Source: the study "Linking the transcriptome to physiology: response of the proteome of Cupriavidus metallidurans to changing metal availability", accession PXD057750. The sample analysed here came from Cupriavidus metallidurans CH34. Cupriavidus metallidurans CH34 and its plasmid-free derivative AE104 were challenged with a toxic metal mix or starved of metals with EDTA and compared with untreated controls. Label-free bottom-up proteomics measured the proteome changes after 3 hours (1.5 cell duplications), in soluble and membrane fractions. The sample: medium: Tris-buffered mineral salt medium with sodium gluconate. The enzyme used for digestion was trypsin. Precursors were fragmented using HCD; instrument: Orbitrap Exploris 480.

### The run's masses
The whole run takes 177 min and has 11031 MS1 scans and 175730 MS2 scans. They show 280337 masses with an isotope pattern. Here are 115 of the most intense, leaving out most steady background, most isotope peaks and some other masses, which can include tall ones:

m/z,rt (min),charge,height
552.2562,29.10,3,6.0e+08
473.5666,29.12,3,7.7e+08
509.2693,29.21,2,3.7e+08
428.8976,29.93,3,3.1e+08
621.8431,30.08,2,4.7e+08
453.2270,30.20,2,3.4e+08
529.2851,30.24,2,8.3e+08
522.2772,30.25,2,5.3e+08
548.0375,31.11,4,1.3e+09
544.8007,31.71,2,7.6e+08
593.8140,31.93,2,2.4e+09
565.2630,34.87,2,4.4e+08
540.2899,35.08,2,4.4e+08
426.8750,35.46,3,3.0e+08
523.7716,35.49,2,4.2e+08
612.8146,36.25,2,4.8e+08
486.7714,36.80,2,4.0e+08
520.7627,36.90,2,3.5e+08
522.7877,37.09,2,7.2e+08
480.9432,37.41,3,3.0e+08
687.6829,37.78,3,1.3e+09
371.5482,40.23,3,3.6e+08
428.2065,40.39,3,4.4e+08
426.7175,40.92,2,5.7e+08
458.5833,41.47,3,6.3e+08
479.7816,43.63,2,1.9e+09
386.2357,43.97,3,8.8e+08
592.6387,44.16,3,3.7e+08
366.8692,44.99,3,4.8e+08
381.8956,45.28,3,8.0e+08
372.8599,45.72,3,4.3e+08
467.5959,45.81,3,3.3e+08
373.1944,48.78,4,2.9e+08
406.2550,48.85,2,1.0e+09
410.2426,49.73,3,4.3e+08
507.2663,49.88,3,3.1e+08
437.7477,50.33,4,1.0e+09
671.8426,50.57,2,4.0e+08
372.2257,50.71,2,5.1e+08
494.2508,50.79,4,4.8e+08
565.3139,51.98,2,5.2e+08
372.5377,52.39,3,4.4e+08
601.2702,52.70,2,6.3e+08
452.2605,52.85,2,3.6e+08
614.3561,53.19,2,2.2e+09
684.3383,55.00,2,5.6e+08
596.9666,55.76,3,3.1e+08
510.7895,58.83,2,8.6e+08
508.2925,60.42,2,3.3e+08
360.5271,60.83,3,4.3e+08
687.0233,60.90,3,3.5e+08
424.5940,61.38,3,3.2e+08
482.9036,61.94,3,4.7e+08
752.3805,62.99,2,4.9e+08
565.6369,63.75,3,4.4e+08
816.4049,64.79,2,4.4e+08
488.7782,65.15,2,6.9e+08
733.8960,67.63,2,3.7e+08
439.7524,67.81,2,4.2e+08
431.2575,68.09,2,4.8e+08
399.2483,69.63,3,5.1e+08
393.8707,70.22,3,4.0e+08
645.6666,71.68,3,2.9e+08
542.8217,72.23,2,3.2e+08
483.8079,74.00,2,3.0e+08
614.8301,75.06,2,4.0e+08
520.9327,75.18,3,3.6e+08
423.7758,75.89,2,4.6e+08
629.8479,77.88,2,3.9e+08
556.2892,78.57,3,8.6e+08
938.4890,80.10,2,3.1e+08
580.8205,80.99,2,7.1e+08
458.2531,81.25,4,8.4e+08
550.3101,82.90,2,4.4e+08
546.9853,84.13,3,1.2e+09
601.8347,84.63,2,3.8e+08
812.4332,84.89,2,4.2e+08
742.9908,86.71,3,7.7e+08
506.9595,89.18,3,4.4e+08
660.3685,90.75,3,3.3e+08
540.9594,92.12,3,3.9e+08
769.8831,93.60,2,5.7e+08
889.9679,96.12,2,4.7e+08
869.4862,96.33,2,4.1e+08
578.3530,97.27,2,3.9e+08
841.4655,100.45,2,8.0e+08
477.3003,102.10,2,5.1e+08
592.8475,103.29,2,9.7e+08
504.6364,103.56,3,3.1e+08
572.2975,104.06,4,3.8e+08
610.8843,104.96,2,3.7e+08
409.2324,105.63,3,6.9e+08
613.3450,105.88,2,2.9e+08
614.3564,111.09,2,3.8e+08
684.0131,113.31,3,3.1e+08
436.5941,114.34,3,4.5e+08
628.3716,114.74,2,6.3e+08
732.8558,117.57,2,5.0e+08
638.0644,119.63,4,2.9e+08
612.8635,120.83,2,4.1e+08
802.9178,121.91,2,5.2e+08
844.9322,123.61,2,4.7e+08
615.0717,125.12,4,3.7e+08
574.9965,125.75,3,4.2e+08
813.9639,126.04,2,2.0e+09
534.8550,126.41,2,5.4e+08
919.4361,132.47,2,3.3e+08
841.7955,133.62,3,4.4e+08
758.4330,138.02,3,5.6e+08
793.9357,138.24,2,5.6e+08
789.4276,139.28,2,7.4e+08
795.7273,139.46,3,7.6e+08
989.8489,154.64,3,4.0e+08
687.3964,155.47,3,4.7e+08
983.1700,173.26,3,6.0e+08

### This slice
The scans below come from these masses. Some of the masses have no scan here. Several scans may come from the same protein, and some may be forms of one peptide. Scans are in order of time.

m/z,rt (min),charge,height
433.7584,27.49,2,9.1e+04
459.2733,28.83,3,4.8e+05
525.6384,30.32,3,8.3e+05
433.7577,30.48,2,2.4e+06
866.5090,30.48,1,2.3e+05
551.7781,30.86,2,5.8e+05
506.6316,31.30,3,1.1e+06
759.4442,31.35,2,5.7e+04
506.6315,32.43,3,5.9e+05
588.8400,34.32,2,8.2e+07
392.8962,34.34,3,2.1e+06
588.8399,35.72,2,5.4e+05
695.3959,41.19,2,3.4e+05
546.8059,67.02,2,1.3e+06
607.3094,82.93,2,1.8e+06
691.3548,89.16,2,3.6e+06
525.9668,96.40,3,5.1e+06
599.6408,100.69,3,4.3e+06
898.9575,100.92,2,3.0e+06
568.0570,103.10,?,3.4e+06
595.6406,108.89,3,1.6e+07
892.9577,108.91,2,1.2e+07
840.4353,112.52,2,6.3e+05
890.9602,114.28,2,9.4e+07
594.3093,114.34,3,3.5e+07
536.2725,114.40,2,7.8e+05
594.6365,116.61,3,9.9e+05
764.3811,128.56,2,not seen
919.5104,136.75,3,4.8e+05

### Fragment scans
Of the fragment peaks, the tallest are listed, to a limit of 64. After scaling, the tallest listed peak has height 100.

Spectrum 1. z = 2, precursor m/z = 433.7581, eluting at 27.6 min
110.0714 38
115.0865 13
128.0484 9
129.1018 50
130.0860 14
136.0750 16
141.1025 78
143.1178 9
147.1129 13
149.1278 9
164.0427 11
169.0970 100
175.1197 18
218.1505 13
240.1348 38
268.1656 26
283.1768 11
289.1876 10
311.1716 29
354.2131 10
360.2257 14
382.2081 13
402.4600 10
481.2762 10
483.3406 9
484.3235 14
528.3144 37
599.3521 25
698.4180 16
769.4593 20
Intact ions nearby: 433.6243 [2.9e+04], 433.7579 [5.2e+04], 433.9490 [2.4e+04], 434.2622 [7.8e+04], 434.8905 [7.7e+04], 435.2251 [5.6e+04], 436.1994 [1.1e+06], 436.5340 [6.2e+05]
Sequence: PAVAPAAAAK
Certainty: 99%
Annotated peaks:
- y1-H2O, 129.1018
- y1-NH3, 130.0860
- a2, 141.1025
- y1, 147.1129
- b2, 169.0970
- y2, 218.1505
- internal APA, 240.1348
- b3, 268.1656
- y3, 289.1876
- internal APAA, 311.1716
- y4, 360.2257
- internal PAAAA, 382.2081
- y6, 528.3144
- y7, 599.3521
- y8, 698.4180
- y9, 769.4593

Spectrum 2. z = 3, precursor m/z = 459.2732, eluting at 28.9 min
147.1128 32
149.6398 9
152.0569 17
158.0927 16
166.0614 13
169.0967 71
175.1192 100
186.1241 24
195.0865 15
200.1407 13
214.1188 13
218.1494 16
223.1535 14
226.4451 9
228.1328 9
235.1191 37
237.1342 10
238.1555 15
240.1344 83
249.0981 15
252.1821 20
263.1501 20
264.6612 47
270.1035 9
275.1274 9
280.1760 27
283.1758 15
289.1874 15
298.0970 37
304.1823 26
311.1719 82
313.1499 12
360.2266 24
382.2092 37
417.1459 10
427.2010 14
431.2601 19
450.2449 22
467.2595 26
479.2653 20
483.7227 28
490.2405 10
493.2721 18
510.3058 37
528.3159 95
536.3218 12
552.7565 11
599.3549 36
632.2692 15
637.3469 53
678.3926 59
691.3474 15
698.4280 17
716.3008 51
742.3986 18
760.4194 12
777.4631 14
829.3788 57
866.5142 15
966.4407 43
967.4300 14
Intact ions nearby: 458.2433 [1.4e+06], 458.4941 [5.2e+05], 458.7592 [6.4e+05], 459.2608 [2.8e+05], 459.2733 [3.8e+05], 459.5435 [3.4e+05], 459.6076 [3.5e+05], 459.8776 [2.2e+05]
Relative to scan 1, this peptide measures about 509.30 Da heavier. The peaks in common include that scan's y1, y2, y3, y4, y6, y7 and y8. Moved by the same mass: that scan's b2 to 678.3926 (b8 here), b3 to 777.4631 (b9 here).
Sequence: AKPAAAPAVAPAAAAK
Certainty: 99%
Annotated peaks:
- y1, 147.1128
- b2, 200.1407
- internal AAA, 214.1188
- y2, 218.1494
- internal PAA, 240.1344
- y6 2+, 264.6612
- y3, 289.1874
- b7 2+, 304.1823
- internal PAAA, 311.1719
- y4, 360.2266
- internal PAAAA, 382.2092
- y5, 431.2601
- internal PAAAPA, 479.2653
- b6-NH3, 493.2721
- b6, 510.3058
- y6, 528.3159
- y7, 599.3549
- b8, 678.3926
- y8, 698.4280
- b9, 777.4631
- y10, 866.5142

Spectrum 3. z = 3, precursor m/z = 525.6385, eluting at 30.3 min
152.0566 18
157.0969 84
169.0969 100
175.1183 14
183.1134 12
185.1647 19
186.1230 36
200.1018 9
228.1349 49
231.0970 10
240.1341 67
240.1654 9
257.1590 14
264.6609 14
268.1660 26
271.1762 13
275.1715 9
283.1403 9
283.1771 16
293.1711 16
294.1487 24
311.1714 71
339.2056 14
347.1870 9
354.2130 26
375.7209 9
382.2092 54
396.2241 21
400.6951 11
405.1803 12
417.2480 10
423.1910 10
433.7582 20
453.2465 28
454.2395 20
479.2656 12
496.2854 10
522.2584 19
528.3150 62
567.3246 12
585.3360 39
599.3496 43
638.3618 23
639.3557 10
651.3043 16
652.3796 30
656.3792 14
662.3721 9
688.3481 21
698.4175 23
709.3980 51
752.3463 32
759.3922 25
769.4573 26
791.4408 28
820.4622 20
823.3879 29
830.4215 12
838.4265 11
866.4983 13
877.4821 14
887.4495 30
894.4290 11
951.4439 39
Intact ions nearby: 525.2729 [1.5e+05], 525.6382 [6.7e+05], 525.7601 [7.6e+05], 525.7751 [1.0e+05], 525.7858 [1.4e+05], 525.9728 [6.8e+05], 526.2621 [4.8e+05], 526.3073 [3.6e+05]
Sequence: AAAK[+57.0215]PAAAPAVAPAAAAK
Certainty: 20%
Other contenders: [+57.0215]-AAAKPAAAPAVAPAAAAK 15%; something else 65%
Annotated peaks for the first candidate:
- a3, 186.1230
- b5-NH3 2+, 240.1341
- y6 2+, 264.6609
- internal PAV, 268.1660
- y3-H2O, 271.1762
- b7-NH3 2+, 311.1714
- internal AK[+57.0215]P, 354.2130
- b4-NH3, 382.2092
- y10 2+, 433.7582
- b5-NH3, 479.2656
- b5, 496.2854
- y6, 528.3150
- b6, 567.3246
- y7, 599.3496
- b7, 638.3618
- y8, 698.4175
- b8, 709.3980
- y9, 769.4573
- y10, 866.4983
- b10, 877.4821

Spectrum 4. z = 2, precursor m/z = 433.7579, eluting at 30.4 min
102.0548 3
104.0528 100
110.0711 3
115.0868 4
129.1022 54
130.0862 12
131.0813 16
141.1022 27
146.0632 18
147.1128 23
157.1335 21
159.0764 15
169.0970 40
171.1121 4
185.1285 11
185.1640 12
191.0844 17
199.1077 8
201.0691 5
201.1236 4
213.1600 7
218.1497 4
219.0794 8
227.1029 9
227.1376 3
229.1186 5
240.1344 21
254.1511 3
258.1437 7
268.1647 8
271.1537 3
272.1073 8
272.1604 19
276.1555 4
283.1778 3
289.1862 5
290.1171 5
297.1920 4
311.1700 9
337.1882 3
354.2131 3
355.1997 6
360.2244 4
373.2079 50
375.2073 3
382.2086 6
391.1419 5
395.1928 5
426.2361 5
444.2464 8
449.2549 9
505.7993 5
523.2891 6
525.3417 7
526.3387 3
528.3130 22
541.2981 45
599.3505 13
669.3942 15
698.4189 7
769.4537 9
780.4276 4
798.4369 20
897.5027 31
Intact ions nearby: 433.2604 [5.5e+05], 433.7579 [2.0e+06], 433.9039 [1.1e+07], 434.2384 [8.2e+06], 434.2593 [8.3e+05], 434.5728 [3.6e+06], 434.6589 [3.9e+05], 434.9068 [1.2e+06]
Same precursor as scan 1, but 3 min later. The peaks in common include scan 1's y1, y2, y3, y4, y6, y7, y8 and y9.
Sequence: PAVAPAAAAK
Certainty: 99%
Annotated peaks:
- y1-H2O, 129.1022
- y1-NH3, 130.0862
- a2, 141.1022
- y1, 147.1128
- b2, 169.0970
- y2-NH3, 201.1236
- y2, 218.1497
- internal APA, 240.1344
- b3, 268.1647
- y3-NH3, 272.1604
- y3, 289.1862
- internal APAA, 311.1700
- y4, 360.2244
- internal PAAAA, 382.2086
- y6, 528.3130
- y7, 599.3505
- y8, 698.4189
- y9, 769.4537

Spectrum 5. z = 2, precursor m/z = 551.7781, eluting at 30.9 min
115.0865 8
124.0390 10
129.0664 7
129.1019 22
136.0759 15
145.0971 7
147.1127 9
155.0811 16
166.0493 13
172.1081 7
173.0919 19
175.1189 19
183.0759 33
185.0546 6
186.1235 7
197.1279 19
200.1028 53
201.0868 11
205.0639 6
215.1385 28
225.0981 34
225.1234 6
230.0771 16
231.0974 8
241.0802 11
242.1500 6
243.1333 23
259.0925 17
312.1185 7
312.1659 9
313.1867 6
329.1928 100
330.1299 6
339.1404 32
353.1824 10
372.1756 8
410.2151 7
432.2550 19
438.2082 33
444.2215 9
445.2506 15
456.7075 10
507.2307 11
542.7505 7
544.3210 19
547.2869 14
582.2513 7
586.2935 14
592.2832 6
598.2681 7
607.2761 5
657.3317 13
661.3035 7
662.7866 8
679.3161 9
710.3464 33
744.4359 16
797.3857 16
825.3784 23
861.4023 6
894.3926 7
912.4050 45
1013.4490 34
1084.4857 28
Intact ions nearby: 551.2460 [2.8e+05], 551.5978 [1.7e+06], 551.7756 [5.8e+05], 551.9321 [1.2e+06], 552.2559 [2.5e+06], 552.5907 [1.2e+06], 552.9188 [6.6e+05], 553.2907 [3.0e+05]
Sequence: DNESLVAQAR
Certainty: 90%
Annotated peaks:
- y1, 175.1189
- b2, 230.0771
- y4, 445.2506
- y5, 544.3210
- y7, 744.4359

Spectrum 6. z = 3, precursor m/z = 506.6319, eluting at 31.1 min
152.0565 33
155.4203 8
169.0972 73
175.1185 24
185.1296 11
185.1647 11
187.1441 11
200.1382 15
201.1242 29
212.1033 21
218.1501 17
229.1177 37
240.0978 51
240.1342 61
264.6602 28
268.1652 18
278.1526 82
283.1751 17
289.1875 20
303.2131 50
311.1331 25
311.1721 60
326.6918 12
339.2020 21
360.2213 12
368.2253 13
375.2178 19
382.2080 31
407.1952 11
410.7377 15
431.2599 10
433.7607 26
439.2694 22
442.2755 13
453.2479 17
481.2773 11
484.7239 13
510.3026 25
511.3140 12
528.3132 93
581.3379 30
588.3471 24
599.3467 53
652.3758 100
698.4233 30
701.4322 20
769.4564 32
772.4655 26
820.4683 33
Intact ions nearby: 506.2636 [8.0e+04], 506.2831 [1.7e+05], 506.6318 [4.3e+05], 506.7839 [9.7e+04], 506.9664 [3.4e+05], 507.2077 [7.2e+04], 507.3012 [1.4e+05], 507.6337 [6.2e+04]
Compared with scan 2, the neutral mass is about 142.08 Da heavier. Recurring here: scan 2's y2, y3, y4, y5, y6, y6 2+, y7 and y8. Moved by the same mass, divided by the ion's charge: that scan's b6 to 652.3758 (b8 here), b7 2+ to 375.2178 (b9 2+ here), b8 to 820.4683 (b10 here).
Sequence: AAAKPAAAPAVAPAAAAK
Certainty: 99%
Annotated peaks:
- internal PA, 169.0972
- y2-H2O, 200.1382
- y2-NH3, 201.1242
- y2, 218.1501
- internal PAA, 240.1342
- y6 2+, 264.6602
- internal PAV, 268.1652
- y3, 289.1875
- internal PAAA, 311.1721
- b8 2+, 326.6918
- internal APAV, 339.2020
- y4, 360.2213
- b9 2+, 375.2178
- internal PAAAA, 382.2080
- b10 2+, 410.7377
- y5, 431.2599
- y10 2+, 433.7607
- b5, 439.2694
- b6, 510.3026
- y6, 528.3132
- b7, 581.3379
- y7, 599.3467
- b8, 652.3758
- y8, 698.4233
- y9, 769.4564
- b10, 820.4683

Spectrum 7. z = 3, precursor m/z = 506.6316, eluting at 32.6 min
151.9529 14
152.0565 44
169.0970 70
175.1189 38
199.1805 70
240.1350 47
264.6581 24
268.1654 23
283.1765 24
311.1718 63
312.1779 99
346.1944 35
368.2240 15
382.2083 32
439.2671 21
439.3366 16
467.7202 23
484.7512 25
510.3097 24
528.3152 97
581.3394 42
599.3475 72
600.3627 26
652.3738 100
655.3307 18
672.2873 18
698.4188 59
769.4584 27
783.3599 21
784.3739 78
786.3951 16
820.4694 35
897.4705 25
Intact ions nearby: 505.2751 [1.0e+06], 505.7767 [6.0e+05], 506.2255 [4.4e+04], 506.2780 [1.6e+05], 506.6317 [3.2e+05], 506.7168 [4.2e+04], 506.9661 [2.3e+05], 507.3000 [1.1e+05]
Same precursor as scan 6, but 2 min later. Recurring here: scan 6's b7, b8, b10, y6, y6 2+, y7, y8 and y9.
Sequence: AAAKPAAAPAVAPAAAAK
Certainty: 90%
Annotated peaks:
- internal PAA, 240.1350
- y6 2+, 264.6581
- internal PAV, 268.1654
- internal PAAA, 311.1718
- internal PAAAA, 382.2083
- b5, 439.2671
- b6, 510.3097
- y6, 528.3152
- b7, 581.3394
- y7, 599.3475
- b8, 652.3738
- y8, 698.4188
- y9, 769.4584
- b10, 820.4694

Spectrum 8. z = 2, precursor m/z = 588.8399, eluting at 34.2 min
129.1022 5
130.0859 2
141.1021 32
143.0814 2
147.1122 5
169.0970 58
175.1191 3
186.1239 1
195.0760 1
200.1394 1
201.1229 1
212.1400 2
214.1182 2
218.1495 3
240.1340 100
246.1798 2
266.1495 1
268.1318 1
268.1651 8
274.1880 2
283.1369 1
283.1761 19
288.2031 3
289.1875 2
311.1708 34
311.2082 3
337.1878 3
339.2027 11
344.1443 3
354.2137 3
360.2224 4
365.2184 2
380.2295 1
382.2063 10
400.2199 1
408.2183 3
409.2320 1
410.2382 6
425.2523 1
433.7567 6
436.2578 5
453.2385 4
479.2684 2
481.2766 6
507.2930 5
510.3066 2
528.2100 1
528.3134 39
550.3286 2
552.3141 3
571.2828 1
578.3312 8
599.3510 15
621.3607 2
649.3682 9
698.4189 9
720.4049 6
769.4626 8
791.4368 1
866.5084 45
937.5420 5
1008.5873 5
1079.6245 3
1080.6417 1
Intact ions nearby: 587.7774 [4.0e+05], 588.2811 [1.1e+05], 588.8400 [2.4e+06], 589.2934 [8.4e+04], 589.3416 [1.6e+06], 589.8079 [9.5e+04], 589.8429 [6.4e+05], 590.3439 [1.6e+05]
Against scan 2, the neutral mass is about 199.13 Da lighter. Shared peaks include scan 2's y1, y2, y3, y4, y6, y7, y8 and y10. Shifted by that mass: that scan's b6 to 311.1708 (b4 here), b8 to 479.2684 (b6 here), b9 to 578.3312 (b7 here).
Sequence: PAAAPAVAPAAAAK
Certainty: 99%
Annotated peaks:
- y1-H2O, 129.1022
- y1-NH3, 130.0859
- a2, 141.1021
- internal AA, 143.0814
- y1, 147.1122
- b2, 169.0970
- y2-H2O, 200.1394
- y2-NH3, 201.1229
- a3, 212.1400
- internal AAA, 214.1182
- y2, 218.1495
- b3, 240.1340
- internal PAV, 268.1651
- a4, 283.1761
- y3, 289.1875
- b4, 311.1708
- internal APAV, 339.2027
- y4, 360.2224
- a5, 380.2295
- internal PAAAA, 382.2063
- b5, 408.2183
- y10-NH3 2+, 425.2523
- y10 2+, 433.7567
- internal PAVAP, 436.2578
- b6, 479.2684
- internal PAVAPA, 507.2930
- y6, 528.3134
- b7, 578.3312
- y7, 599.3510
- b8, 649.3682
- y8, 698.4189
- y9, 769.4626
- y10, 866.5084
- y11, 937.5420
- y12, 1008.5873
- y13, 1079.6245

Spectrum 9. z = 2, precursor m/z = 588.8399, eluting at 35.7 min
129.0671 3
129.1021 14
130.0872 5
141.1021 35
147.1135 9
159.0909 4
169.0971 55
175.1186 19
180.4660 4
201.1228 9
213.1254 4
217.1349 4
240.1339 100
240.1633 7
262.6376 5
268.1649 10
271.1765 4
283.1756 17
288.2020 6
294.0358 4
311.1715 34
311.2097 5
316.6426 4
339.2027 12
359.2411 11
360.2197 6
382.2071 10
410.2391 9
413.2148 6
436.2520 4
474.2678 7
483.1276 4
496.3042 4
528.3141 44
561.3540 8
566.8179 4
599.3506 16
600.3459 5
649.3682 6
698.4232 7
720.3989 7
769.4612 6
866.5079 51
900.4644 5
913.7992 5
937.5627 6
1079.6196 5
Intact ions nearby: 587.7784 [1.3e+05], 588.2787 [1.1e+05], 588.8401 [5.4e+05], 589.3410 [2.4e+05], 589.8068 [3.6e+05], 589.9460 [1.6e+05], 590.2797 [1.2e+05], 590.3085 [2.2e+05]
Same precursor as scan 8, but 2 min later. Recurring here: scan 8's y1, y4, y6, y7, y8, y9, y10 and y13.
Sequence: PAAAPAVAPAAAAK
Certainty: 99%
Annotated peaks:
- y1-H2O, 129.1021
- y1-NH3, 130.0872
- a2, 141.1021
- y1, 147.1135
- b2, 169.0971
- y2-NH3, 201.1228
- b3, 240.1339
- internal PAV, 268.1649
- y3-H2O, 271.1765
- a4, 283.1756
- b4, 311.1715
- internal APAV, 339.2027
- y4, 360.2197
- internal PAAAA, 382.2071
- internal PAVAP, 436.2520
- y6, 528.3141
- y7, 599.3506
- b8, 649.3682
- y8, 698.4232
- y9, 769.4612
- y10, 866.5079
- y13, 1079.6196

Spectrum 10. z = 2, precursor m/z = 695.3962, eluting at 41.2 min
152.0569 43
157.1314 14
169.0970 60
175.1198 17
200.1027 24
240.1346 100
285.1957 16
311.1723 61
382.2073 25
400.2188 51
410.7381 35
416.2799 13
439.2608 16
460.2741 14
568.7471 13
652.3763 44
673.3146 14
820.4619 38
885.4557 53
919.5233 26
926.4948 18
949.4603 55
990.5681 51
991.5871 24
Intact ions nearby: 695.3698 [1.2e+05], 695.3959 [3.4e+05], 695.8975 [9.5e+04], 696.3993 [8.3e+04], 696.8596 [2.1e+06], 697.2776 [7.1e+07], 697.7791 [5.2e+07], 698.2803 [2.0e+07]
Relative to scan 7, this peptide measures about 128.10 Da lighter. Recurring here: scan 7's b5, b8 and b10. Moved by the same mass: that scan's y6 to 400.2188 (y5 here).
Sequence: AAAKPAAAPAVAPAAAA
Certainty: 90%
Annotated peaks:
- internal PAA, 240.1346
- internal PAAA, 311.1723
- y5, 400.2188
- b10 2+, 410.7381
- b5, 439.2608
- b11 2+, 460.2741
- b8, 652.3763
- b10, 820.4619
- b11, 919.5233
- b12, 990.5681

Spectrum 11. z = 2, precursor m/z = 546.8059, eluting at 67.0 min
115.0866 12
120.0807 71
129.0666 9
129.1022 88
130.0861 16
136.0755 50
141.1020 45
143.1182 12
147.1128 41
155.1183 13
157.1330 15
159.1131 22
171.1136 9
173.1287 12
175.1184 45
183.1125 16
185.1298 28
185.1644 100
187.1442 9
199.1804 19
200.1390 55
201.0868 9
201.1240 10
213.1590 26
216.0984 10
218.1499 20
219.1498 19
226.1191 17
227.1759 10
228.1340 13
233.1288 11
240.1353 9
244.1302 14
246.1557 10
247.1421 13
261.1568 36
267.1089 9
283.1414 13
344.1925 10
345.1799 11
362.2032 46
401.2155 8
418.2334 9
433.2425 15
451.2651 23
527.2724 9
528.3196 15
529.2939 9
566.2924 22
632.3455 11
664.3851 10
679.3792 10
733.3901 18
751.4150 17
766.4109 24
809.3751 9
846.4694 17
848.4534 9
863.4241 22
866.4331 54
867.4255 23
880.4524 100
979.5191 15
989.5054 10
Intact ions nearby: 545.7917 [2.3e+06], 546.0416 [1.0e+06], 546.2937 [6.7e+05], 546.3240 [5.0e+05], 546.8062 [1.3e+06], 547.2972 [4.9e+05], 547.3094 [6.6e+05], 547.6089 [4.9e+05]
Sequence: LVNSIDLYR
Certainty: 99%
Annotated peaks:
- imm Y, 136.0755
- y1, 175.1184
- a2, 185.1644
- b2, 213.1590
- y3, 451.2651
- y4, 566.2924
- y5, 679.3792
- y6, 766.4109
- y7-NH3, 863.4241
- y7, 880.4524
- y8, 979.5191

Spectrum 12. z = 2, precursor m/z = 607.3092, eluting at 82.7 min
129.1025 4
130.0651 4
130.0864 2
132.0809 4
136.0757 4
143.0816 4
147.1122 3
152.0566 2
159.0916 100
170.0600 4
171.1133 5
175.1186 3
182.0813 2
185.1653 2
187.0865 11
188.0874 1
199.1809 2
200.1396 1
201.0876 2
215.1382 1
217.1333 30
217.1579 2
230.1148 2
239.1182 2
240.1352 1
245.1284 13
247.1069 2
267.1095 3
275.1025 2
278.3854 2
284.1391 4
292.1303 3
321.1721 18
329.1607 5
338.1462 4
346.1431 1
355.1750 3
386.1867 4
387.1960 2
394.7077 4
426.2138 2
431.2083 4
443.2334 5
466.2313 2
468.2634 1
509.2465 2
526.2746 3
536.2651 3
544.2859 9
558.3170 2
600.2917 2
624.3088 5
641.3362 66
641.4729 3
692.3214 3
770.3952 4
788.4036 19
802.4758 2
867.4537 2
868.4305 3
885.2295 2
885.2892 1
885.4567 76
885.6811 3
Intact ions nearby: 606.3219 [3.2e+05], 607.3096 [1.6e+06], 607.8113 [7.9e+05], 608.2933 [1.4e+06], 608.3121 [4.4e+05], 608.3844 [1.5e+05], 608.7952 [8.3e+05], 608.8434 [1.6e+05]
Sequence: AAWPFPTGNRP
Certainty: 99%
Annotated peaks:
- b2, 143.0816
- imm W, 159.0916
- internal PF-CO, 217.1333
- internal PF, 245.1284
- internal WP, 284.1391
- y6 2+, 321.1721
- b3, 329.1607
- internal AWP, 355.1750
- y7 2+, 394.7077
- b4, 426.2138
- internal WPF, 431.2083
- y4, 443.2334
- y5-H2O, 526.2746
- y5, 544.2859
- y6-NH3, 624.3088
- y6, 641.3362
- y7-H2O, 770.3952
- y7, 788.4036
- y8-H2O, 867.4537
- y8-NH3, 868.4305
- y8, 885.4567

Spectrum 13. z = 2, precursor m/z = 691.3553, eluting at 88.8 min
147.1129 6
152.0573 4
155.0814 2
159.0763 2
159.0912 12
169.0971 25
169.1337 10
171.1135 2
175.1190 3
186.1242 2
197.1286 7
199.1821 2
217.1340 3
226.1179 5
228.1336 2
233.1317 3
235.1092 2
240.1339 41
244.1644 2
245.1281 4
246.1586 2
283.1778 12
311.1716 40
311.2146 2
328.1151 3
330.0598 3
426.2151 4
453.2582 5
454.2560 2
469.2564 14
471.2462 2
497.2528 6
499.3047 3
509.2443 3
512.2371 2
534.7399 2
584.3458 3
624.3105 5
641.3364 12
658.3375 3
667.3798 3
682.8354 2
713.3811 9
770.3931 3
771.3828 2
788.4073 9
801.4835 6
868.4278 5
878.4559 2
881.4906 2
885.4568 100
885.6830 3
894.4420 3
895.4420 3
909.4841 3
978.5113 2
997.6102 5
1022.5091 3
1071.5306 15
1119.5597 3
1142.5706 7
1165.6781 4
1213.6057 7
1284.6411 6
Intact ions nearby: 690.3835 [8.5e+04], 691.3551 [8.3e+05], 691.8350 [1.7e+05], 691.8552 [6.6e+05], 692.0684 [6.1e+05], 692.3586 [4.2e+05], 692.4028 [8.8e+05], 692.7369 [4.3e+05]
Compared with scan 12, the neutral mass is about 168.09 Da heavier. Shared peaks include scan 12's y6, y7 and y8. Shifted by that mass: scan 12's b2 to 311.1716 (b4 here), b3 to 497.2528 (b5 here).
Sequence: PAAAWPFPTGNRP
Certainty: 99%
Annotated peaks:
- internal TG, 159.0763
- imm W, 159.0912
- b2, 169.0971
- internal PF-CO, 217.1340
- b3, 240.1339
- internal PF, 245.1281
- a4, 283.1778
- b4, 311.1716
- y4-NH3, 426.2151
- a5, 469.2564
- b5, 497.2528
- y6-NH3, 624.3105
- y6, 641.3364
- prec-NH3 2+, 682.8354
- y7-H2O, 770.3931
- y7-NH3, 771.3828
- y7, 788.4073
- y8-NH3, 868.4278
- y8, 885.4568
- y9, 1071.5306
- y10, 1142.5706
- y11, 1213.6057
- y12, 1284.6411

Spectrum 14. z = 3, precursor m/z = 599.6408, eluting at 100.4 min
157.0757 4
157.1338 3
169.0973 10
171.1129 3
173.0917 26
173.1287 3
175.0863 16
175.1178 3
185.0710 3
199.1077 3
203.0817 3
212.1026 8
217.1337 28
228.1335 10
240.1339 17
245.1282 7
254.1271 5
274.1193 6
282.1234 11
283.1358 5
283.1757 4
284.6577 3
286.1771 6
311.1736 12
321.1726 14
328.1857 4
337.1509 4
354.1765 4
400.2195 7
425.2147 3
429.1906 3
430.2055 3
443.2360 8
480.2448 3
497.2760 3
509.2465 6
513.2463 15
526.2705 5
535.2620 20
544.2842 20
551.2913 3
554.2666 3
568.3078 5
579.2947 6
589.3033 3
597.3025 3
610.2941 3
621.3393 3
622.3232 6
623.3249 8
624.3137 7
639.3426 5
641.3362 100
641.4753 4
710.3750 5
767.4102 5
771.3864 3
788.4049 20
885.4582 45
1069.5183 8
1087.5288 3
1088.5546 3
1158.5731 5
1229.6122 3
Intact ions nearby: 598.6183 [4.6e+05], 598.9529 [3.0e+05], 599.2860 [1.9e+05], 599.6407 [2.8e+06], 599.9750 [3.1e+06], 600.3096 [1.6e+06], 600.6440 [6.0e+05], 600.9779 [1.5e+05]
Against scan 13, the neutral mass is about 415.20 Da heavier. The peaks in common include that scan's y6, y7 and y8.
Sequence: TALNPAAAW[+15.9949]PFPTGNRP
Certainty: 90%
Annotated peaks:
- internal PA, 169.0973
- internal PT-CO, 171.1129
- b2, 173.0917
- internal PT, 199.1077
- internal NP, 212.1026
- internal PF-CO, 217.1337
- internal LN, 228.1335
- internal PAA, 240.1339
- internal PF, 245.1282
- internal AW[+15.9949], 274.1193
- b3, 286.1771
- internal PAAA, 311.1736
- y6 2+, 321.1726
- internal NPAA, 354.1765
- b4, 400.2195
- y4, 443.2360
- b5-NH3, 480.2448
- b5, 497.2760
- internal PAAAW[+15.9949], 513.2463
- y5-H2O, 526.2705
- y9-H2O 2+, 535.2620
- y5, 544.2842
- b6-NH3, 551.2913
- b6, 568.3078
- internal PAAAW[+15.9949]P, 610.2941
- b7-H2O, 621.3393
- b7-NH3, 622.3232
- y6-H2O, 623.3249
- y6-NH3, 624.3137
- b7, 639.3426
- y6, 641.3362
- b8, 710.3750
- y7-NH3, 771.3864
- y7, 788.4049
- y8, 885.4582
- y9-H2O, 1069.5183
- y9, 1087.5288
- y10, 1158.5731
- y11, 1229.6122

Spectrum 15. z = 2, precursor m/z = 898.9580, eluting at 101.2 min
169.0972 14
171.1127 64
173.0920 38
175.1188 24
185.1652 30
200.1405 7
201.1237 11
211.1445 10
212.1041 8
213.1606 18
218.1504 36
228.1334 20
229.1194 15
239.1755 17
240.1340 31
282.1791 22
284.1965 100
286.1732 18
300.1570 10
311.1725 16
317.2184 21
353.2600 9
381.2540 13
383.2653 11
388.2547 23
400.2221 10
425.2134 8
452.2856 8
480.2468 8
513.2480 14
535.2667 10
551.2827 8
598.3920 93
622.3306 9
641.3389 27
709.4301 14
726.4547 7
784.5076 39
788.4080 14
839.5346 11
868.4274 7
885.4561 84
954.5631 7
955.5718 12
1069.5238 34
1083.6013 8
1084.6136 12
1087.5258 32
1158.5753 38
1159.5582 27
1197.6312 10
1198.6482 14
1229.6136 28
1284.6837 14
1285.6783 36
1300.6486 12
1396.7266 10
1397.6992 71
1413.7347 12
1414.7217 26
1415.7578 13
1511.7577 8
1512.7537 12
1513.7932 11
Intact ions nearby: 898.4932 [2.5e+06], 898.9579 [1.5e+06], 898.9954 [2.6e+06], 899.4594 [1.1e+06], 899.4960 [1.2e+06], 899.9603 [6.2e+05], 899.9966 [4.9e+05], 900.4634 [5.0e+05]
Same neutral mass as scan 14, in a different charge state. Shared peaks include that scan's b3, b4, y6, y7, y8, y9, y10 and y11.
Sequence: TALNPAAAW[+15.9949]PFPTGNRP
Certainty: 90%
Annotated peaks:
- b2, 173.0920
- internal PAA, 240.1340
- b3, 286.1732
- internal PAAA, 311.1725
- b4, 400.2221
- b5-NH3, 480.2468
- internal PAAAW[+15.9949], 513.2480
- y9-H2O 2+, 535.2667
- b6-NH3, 551.2827
- b7-NH3, 622.3306
- y6, 641.3389
- y7, 788.4080
- y8-NH3, 868.4274
- y8, 885.4561
- y9-H2O, 1069.5238
- y9, 1087.5258
- y10, 1158.5753
- y11, 1229.6136
- y12, 1300.6486
- y13, 1397.6992
- y14, 1511.7577
- y14 iso1, 1512.7537

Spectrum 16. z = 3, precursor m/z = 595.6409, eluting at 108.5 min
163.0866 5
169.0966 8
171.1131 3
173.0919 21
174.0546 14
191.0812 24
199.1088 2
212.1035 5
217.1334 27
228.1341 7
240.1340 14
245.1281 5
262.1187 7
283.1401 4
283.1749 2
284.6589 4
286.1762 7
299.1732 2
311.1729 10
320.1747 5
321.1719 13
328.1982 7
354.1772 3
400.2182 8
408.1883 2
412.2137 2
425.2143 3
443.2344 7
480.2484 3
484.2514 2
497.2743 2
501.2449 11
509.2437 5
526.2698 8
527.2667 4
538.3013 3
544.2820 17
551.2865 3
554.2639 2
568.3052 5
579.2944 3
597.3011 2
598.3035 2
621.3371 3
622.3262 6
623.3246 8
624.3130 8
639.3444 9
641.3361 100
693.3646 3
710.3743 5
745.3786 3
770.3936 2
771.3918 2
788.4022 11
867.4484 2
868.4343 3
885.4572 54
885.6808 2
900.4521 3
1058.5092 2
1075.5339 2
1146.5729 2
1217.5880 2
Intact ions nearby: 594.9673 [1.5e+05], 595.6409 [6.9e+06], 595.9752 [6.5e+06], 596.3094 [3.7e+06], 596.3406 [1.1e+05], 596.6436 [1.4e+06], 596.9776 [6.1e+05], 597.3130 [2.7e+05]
Against scan 14, the neutral mass is about 12.00 Da lighter. Recurring here: scan 14's b7, b8, y4, y5, y6, y6 2+, y7 and y8. Shifted by that mass: scan 14's y9 to 1075.5339, y10 to 1146.5729, y11 to 1217.5880.
Sequence: TALNPAAAW[+3.9949]PFPTGNRP
Certainty: 90%
Annotated peaks:
- internal PA, 169.0966
- internal PT-CO, 171.1131
- b2, 173.0919
- internal PT, 199.1088
- internal NP, 212.1035
- internal PF-CO, 217.1334
- internal LN, 228.1341
- internal PAA, 240.1340
- internal PF, 245.1281
- internal AW[+3.9949], 262.1187
- internal NPA, 283.1401
- b3, 286.1762
- internal ALN, 299.1732
- internal PAAA, 311.1729
- y6 2+, 321.1719
- internal NPAA, 354.1772
- b4, 400.2182
- y4, 443.2344
- b5-NH3, 480.2484
- b5, 497.2743
- internal PAAAW[+3.9949], 501.2449
- y5-H2O, 526.2698
- y5, 544.2820
- b6-NH3, 551.2865
- b6, 568.3052
- b7-H2O, 621.3371
- b7-NH3, 622.3262
- y6-H2O, 623.3246
- y6-NH3, 624.3130
- b7, 639.3444
- y6, 641.3361
- b8, 710.3743
- y7-H2O, 770.3936
- y7, 788.4022
- y8-H2O, 867.4484
- y8-NH3, 868.4343
- y8, 885.4572
- b9, 900.4521
- y9-NH3, 1058.5092
- y9, 1075.5339
- y10, 1146.5729
- y11, 1217.5880

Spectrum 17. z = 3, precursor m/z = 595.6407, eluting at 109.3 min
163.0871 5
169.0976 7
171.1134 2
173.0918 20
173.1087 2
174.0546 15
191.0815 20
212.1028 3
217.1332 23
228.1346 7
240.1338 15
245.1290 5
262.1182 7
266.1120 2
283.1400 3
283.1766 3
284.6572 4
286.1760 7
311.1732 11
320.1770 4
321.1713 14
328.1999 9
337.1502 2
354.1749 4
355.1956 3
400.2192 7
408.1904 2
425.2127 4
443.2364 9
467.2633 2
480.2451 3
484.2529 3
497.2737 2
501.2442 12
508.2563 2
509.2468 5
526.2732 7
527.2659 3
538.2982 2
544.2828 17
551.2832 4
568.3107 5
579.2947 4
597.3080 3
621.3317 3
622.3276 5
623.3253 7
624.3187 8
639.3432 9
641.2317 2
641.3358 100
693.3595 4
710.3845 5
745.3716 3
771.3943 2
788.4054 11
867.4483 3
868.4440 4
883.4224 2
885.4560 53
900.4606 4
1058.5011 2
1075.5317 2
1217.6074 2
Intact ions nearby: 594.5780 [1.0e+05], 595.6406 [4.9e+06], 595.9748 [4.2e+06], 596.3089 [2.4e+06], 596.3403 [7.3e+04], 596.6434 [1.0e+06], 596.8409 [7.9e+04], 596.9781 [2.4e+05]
The same precursor as scan 16. The peaks in common include that scan's y4, y5, y6, y6 2+, y7, y8, y9 and y11.
Sequence: TALNPAAAW[+3.9949]PFPTGNRP
Certainty: 90%
Annotated peaks:
- internal PA, 169.0976
- b2, 173.0918
- internal NP, 212.1028
- internal PF-CO, 217.1332
- internal LN, 228.1346
- internal PAA, 240.1338
- internal PF, 245.1290
- internal AW[+3.9949], 262.1182
- internal NPA, 283.1400
- b3, 286.1760
- internal PAAA, 311.1732
- y6 2+, 321.1713
- internal NPAA, 354.1749
- b4, 400.2192
- y4, 443.2364
- b5-NH3, 480.2451
- b5, 497.2737
- internal PAAAW[+3.9949], 501.2442
- y5-H2O, 526.2732
- y5-NH3, 527.2659
- y5, 544.2828
- b6-NH3, 551.2832
- b6, 568.3107
- b7-H2O, 621.3317
- b7-NH3, 622.3276
- y6-H2O, 623.3253
- y6-NH3, 624.3187
- b7, 639.3432
- y6, 641.3358
- y13 2+, 693.3595
- b8, 710.3845
- y7, 788.4054
- y8-H2O, 867.4483
- y8-NH3, 868.4440
- b9-NH3, 883.4224
- y8, 885.4560
- b9, 900.4606
- y9-NH3, 1058.5011
- y9, 1075.5317
- y11, 1217.6074

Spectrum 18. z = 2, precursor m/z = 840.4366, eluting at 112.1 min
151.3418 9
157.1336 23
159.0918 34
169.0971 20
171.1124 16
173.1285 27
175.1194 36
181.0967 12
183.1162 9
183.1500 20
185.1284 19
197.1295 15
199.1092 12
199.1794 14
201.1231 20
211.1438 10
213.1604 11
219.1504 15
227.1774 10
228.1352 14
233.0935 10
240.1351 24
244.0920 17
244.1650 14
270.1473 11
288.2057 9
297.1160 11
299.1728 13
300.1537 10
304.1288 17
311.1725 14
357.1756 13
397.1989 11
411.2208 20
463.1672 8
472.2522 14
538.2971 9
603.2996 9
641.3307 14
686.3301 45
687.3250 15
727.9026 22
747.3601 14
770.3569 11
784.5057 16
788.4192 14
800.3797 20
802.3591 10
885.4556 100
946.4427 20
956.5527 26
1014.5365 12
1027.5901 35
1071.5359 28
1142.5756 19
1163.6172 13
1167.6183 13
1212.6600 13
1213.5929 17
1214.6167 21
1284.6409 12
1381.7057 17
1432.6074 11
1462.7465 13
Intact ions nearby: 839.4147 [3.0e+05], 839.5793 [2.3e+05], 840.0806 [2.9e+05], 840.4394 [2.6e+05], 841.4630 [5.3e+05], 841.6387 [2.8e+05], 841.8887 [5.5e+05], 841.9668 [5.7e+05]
Compared with scan 13, this peptide measures about 298.16 Da heavier. Recurring here: scan 13's y6, y7, y8, y9, y10, y11 and y12. Moved by the same mass: that scan's b3 to 538.2971 (b6 here).
Sequence: ALNPAAAWPFPTGNRP
Certainty: 99%
Annotated peaks:
- a2, 157.1336
- imm W, 159.0918
- b2, 185.1284
- internal PAA, 240.1351
- b3, 299.1728
- internal PAAA, 311.1725
- b6, 538.2971
- y6, 641.3307
- y7, 788.4192
- y8, 885.4556
- y9, 1071.5359
- y10, 1142.5756
- y11, 1213.5929
- y12, 1284.6409
- y13, 1381.7057

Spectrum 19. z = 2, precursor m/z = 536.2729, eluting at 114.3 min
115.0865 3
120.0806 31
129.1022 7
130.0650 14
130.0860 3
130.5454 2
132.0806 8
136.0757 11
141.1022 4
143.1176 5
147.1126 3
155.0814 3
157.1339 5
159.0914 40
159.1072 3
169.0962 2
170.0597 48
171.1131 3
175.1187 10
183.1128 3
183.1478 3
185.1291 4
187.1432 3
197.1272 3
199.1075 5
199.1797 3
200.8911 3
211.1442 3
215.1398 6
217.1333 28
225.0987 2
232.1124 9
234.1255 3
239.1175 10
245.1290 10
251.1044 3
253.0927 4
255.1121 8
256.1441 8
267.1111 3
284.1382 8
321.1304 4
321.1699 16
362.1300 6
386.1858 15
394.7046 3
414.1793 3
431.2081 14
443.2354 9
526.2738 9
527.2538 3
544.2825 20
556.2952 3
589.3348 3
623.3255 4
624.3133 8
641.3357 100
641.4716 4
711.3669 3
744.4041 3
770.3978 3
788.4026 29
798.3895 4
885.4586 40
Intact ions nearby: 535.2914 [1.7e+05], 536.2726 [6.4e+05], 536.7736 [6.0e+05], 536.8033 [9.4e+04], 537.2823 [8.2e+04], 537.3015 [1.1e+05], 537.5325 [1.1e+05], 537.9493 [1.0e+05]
Against scan 12, this peptide measures about 142.07 Da lighter. Shared peaks include that scan's y4, y5, y6, y6 2+, y7, y7 2+ and y8. Moved by the same mass: scan 12's b4 to 284.1382 (b2 here).
Sequence: WPFPTGNRP
Certainty: 99%
Annotated peaks:
- imm F, 120.0806
- imm W, 159.0914
- internal PT-CO, 171.1131
- internal PT, 199.1075
- internal PF-CO, 217.1333
- internal PF, 245.1290
- a2, 256.1441
- b2, 284.1382
- y6 2+, 321.1699
- y7 2+, 394.7046
- b3, 431.2081
- y4, 443.2354
- y5-H2O, 526.2738
- y5-NH3, 527.2538
- y5, 544.2825
- y6-H2O, 623.3255
- y6-NH3, 624.3133
- y6, 641.3357
- y7-H2O, 770.3978
- y7, 788.4026
- y8, 885.4586

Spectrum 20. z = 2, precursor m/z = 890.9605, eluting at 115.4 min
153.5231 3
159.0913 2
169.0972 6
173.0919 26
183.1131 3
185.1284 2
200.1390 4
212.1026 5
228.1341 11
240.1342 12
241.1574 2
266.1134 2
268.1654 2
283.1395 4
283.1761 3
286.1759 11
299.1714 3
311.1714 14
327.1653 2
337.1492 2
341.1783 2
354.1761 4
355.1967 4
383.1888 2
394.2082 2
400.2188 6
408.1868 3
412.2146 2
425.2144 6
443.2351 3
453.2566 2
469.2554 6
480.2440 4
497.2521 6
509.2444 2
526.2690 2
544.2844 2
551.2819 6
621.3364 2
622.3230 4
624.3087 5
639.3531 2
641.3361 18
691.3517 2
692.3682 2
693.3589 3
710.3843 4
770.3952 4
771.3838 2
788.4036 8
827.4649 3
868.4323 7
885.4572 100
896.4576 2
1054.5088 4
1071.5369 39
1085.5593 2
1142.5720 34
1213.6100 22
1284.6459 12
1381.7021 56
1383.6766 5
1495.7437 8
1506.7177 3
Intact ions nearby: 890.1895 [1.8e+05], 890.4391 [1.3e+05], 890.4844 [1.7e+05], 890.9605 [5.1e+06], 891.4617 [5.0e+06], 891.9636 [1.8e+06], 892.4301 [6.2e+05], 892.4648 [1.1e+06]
Against scan 17, this peptide measures about 3.99 Da lighter. Recurring here: that scan's b3, b4, b8, y4, y5, y6, y7 and y8. Moved by the same mass, divided by the ion's charge: scan 17's b9 to 896.4576, y9 to 1071.5369, y11 to 1213.6100, y13 2+ to 691.3517.
Sequence: TALNPAAAWPFPTGNRP
Certainty: 99%
Annotated peaks:
- imm W, 159.0913
- internal PA, 169.0972
- b2, 173.0919
- internal AL, 185.1284
- internal LN-CO, 200.1390
- internal NP, 212.1026
- internal LN, 228.1341
- internal PAA, 240.1342
- b3-H2O, 268.1654
- internal NPA, 283.1395
- b3, 286.1759
- internal ALN, 299.1714
- internal PAAA, 311.1714
- internal NPAA, 354.1761
- b4-NH3, 383.1888
- b4, 400.2188
- y4, 443.2351
- b5-NH3, 480.2440
- internal PAAAW, 497.2521
- y5-H2O, 526.2690
- y5, 544.2844
- b6-NH3, 551.2819
- b7-H2O, 621.3364
- b7-NH3, 622.3230
- y6-NH3, 624.3087
- y6, 641.3361
- y13 2+, 691.3517
- b8-H2O, 692.3682
- b8-NH3, 693.3589
- b8, 710.3843
- y7-H2O, 770.3952
- y7-NH3, 771.3838
- y7, 788.4036
- y8-NH3, 868.4323
- y8, 885.4572
- b9, 896.4576
- y9-NH3, 1054.5088
- y9, 1071.5369
- y10, 1142.5720
- y11, 1213.6100
- y12, 1284.6459
- y13, 1381.7021
- y14, 1495.7437

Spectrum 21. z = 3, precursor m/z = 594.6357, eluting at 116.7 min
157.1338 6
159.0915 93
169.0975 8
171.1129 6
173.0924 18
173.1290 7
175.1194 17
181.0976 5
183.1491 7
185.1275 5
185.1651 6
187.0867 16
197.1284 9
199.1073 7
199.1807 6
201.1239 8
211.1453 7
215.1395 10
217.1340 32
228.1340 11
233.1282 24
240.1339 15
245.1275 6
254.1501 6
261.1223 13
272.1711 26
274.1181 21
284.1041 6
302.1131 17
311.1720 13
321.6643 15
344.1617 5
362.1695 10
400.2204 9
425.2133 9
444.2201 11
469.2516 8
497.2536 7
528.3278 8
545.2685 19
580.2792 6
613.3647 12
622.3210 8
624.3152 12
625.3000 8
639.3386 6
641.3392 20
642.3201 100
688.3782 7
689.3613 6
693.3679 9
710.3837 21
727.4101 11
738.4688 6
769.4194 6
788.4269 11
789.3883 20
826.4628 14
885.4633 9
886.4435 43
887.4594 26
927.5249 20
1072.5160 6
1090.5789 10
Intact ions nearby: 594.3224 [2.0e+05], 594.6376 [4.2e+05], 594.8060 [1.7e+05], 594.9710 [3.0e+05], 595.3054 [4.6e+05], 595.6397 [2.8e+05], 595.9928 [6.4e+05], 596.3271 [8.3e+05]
Compared with scan 20, this peptide measures about 0.98 Da heavier. Recurring here: scan 20's b2, b4 and b8. Shifted by that mass: that scan's y4 to 444.2201, y5 to 545.2685, y6 to 642.3201, y7 to 789.3883, y8 to 886.4435.
Sequence: TALNPAAAWPFPTGN[+0.9840]RP
Certainty: 98%
Annotated peaks:
- internal AL-CO, 157.1338
- imm W, 159.0915
- internal PA, 169.0975
- internal PT-CO, 171.1129
- b2, 173.0924
- internal PT-H2O, 181.0976
- internal AL, 185.1275
- internal PT, 199.1073
- internal PF-CO, 217.1340
- internal LN, 228.1340
- internal PAA, 240.1339
- internal PF, 245.1275
- y2, 272.1711
- internal PAAA, 311.1720
- y6 2+, 321.6643
- b4, 400.2204
- y4, 444.2201
- internal PAAAW, 497.2536
- y5, 545.2685
- b7-NH3, 622.3210
- y6-H2O, 624.3152
- y6-NH3, 625.3000
- y6, 642.3201
- b8, 710.3837
- y7, 789.3883
- y8, 886.4435
- y9, 1072.5160

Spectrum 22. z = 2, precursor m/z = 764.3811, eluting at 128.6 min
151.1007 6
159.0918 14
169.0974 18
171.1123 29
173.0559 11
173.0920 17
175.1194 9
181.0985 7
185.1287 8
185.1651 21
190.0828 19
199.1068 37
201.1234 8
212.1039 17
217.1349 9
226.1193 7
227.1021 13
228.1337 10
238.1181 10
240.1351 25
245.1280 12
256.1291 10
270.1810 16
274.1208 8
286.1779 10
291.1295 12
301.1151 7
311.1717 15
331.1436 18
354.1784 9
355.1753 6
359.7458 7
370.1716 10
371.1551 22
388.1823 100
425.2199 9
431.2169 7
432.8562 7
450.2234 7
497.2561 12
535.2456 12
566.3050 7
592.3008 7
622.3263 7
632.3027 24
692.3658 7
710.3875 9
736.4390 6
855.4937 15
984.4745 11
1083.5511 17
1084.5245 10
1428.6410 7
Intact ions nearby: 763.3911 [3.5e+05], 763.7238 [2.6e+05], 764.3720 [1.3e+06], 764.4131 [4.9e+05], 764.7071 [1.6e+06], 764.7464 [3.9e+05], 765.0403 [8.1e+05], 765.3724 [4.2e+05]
Compared with scan 20, the neutral mass is about 253.16 Da lighter. The peaks in common include scan 20's b2, b3 and b8. Shifted by that mass: scan 20's y4 to 190.0828 (y2 here), y5 to 291.1295 (y3 here), y6 to 388.1823 (y4 here), y7 to 535.2456 (y5 here), y8 to 632.3027 (y6 here).
Sequence: TALNPAAAWPFPTGN
Certainty: 99%
Annotated peaks:
- imm W, 159.0918
- y2-NH3, 173.0559
- b2, 173.0920
- y2, 190.0828
- internal PTG-H2O, 238.1181
- internal PAA, 240.1351
- internal PTG, 256.1291
- b3, 286.1779
- y3, 291.1295
- internal PAAA, 311.1717
- internal NPAA, 354.1784
- internal AWP, 355.1753
- y4-H2O, 370.1716
- y4-NH3, 371.1551
- y4, 388.1823
- y5, 535.2456
- b7-NH3, 622.3263
- y6, 632.3027
- b8-H2O, 692.3658
- b8, 710.3875

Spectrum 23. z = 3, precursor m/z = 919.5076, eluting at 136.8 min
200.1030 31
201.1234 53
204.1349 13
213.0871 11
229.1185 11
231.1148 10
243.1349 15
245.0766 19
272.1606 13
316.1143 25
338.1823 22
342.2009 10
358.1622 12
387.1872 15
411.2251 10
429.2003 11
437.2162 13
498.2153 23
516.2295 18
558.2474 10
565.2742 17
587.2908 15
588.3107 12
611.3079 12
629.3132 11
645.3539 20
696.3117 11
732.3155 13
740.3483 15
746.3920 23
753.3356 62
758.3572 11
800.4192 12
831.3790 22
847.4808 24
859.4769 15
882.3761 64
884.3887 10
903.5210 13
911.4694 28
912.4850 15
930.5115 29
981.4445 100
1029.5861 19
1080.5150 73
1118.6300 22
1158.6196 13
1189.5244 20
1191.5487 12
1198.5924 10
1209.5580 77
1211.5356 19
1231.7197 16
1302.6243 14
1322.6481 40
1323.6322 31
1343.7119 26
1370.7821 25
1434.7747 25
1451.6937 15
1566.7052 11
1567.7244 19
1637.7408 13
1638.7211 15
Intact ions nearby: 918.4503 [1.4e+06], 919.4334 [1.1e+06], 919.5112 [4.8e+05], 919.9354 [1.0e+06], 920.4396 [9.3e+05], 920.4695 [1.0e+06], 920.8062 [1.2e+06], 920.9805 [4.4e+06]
Sequence: AQAQNALEVLVGKPIAEIPNLPAPM[+15.9949]R
Certainty: 25%
Other contenders: M[+15.9949]FQTLSPIAAQGGTRRVSHLSTLLR 10%; something else 65%
Annotated peaks for the first candidate:
- b2, 200.1030
- y5, 587.2908
- y8-CH4SO, 847.4808
- y8, 911.4694
- y13-CH4SO, 1370.7821
- y13, 1434.7747
Probable second peptide in the scan: THYC[+57.0215]GLVTEQLIGQEVALTGWVQR (3+), giving b6 732.3155, y6 746.3920, b7 831.3790, y7 859.4769, y8 930.5115, y9 1029.5861, y10 1158.6196, b10 1189.5244, y12 1343.7119

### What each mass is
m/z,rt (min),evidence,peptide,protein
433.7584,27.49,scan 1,PAVAPAAAAK,Histone H1-like protein HC2 (Q1LIT3)
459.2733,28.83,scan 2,AKPAAAPAVAPAAAAK,Histone H1-like protein HC2 (Q1LIT3)
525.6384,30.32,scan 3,AAAK[+57.0215]PAAAPAVAPAAAAK (only a guess),"Histone H1-like protein HC2 (Q1LIT3), if the peptide is right"
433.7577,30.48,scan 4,PAVAPAAAAK,Histone H1-like protein HC2 (Q1LIT3)
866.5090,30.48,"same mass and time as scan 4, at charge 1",PAVAPAAAAK,Histone H1-like protein HC2 (Q1LIT3)
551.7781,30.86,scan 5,DNESLVAQAR,"Multidrug/solvent efflux outer membrane protein, RND family (Q1LHB4)"
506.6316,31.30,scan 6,AAAKPAAAPAVAPAAAAK,Histone H1-like protein HC2 (Q1LIT3)
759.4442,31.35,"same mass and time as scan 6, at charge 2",AAAKPAAAPAVAPAAAAK,Histone H1-like protein HC2 (Q1LIT3)
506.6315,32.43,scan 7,AAAKPAAAPAVAPAAAAK,Histone H1-like protein HC2 (Q1LIT3)
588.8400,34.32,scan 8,PAAAPAVAPAAAAK,Histone H1-like protein HC2 (Q1LIT3)
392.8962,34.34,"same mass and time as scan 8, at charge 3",PAAAPAVAPAAAAK,Histone H1-like protein HC2 (Q1LIT3)
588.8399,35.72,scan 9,PAAAPAVAPAAAAK,Histone H1-like protein HC2 (Q1LIT3)
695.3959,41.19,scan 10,AAAKPAAAPAVAPAAAA,Histone H1-like protein HC2 (Q1LIT3)
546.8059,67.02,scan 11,LVNSIDLYR,"Multidrug/solvent efflux outer membrane protein, RND family (Q1LHB4)"
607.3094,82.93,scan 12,AAWPFPTGNRP,Histone H1-like protein HC2 (Q1LIT3)
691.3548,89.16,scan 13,PAAAWPFPTGNRP,Histone H1-like protein HC2 (Q1LIT3)
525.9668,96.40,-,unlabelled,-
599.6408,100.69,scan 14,TALNPAAAW[+15.9949]PFPTGNRP,Histone H1-like protein HC2 (Q1LIT3)
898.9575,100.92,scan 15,TALNPAAAW[+15.9949]PFPTGNRP,Histone H1-like protein HC2 (Q1LIT3)
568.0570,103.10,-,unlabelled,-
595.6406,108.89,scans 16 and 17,TALNPAAAW[+3.9949]PFPTGNRP,Histone H1-like protein HC2 (Q1LIT3)
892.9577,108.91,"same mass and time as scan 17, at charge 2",TALNPAAAW[+3.9949]PFPTGNRP,Histone H1-like protein HC2 (Q1LIT3)
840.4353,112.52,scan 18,ALNPAAAWPFPTGNRP,Histone H1-like protein HC2 (Q1LIT3)
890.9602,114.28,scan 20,TALNPAAAWPFPTGNRP,Histone H1-like protein HC2 (Q1LIT3)
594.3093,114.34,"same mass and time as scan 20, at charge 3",TALNPAAAWPFPTGNRP,Histone H1-like protein HC2 (Q1LIT3)
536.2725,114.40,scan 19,WPFPTGNRP,Histone H1-like protein HC2 (Q1LIT3)
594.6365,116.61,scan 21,TALNPAAAWPFPTGN[+0.9840]RP,Histone H1-like protein HC2 (Q1LIT3)
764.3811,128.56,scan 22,TALNPAAAWPFPTGN,Histone H1-like protein HC2 (Q1LIT3)
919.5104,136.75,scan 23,AQAQNALEVLVGKPIAEIPNLPAPM[+15.9949]R (only a guess),"Multidrug/solvent efflux outer membrane protein, RND family (Q1LHB4), if the peptide is right"

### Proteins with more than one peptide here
- Scans 1, 2, 4, 6, 7, 8, 9, 10, 12, 13, 14, 15, 16, 17, 18, 19, 20, 21 and 22: 11 peptides of Histone H1-like protein HC2 (Rmet_3071, Q1LIT3). These scans cover residues 167-201 of its 201 residues. Scan 3 may belong here too.
- Scans 5 and 11: 2 peptides of Multidrug/solvent efflux outer membrane protein, RND family (Rmet_3590, Q1LHB4). These scans cover residues 228-237 and 459-467 of its 491 residues. Scan 23 may belong here too.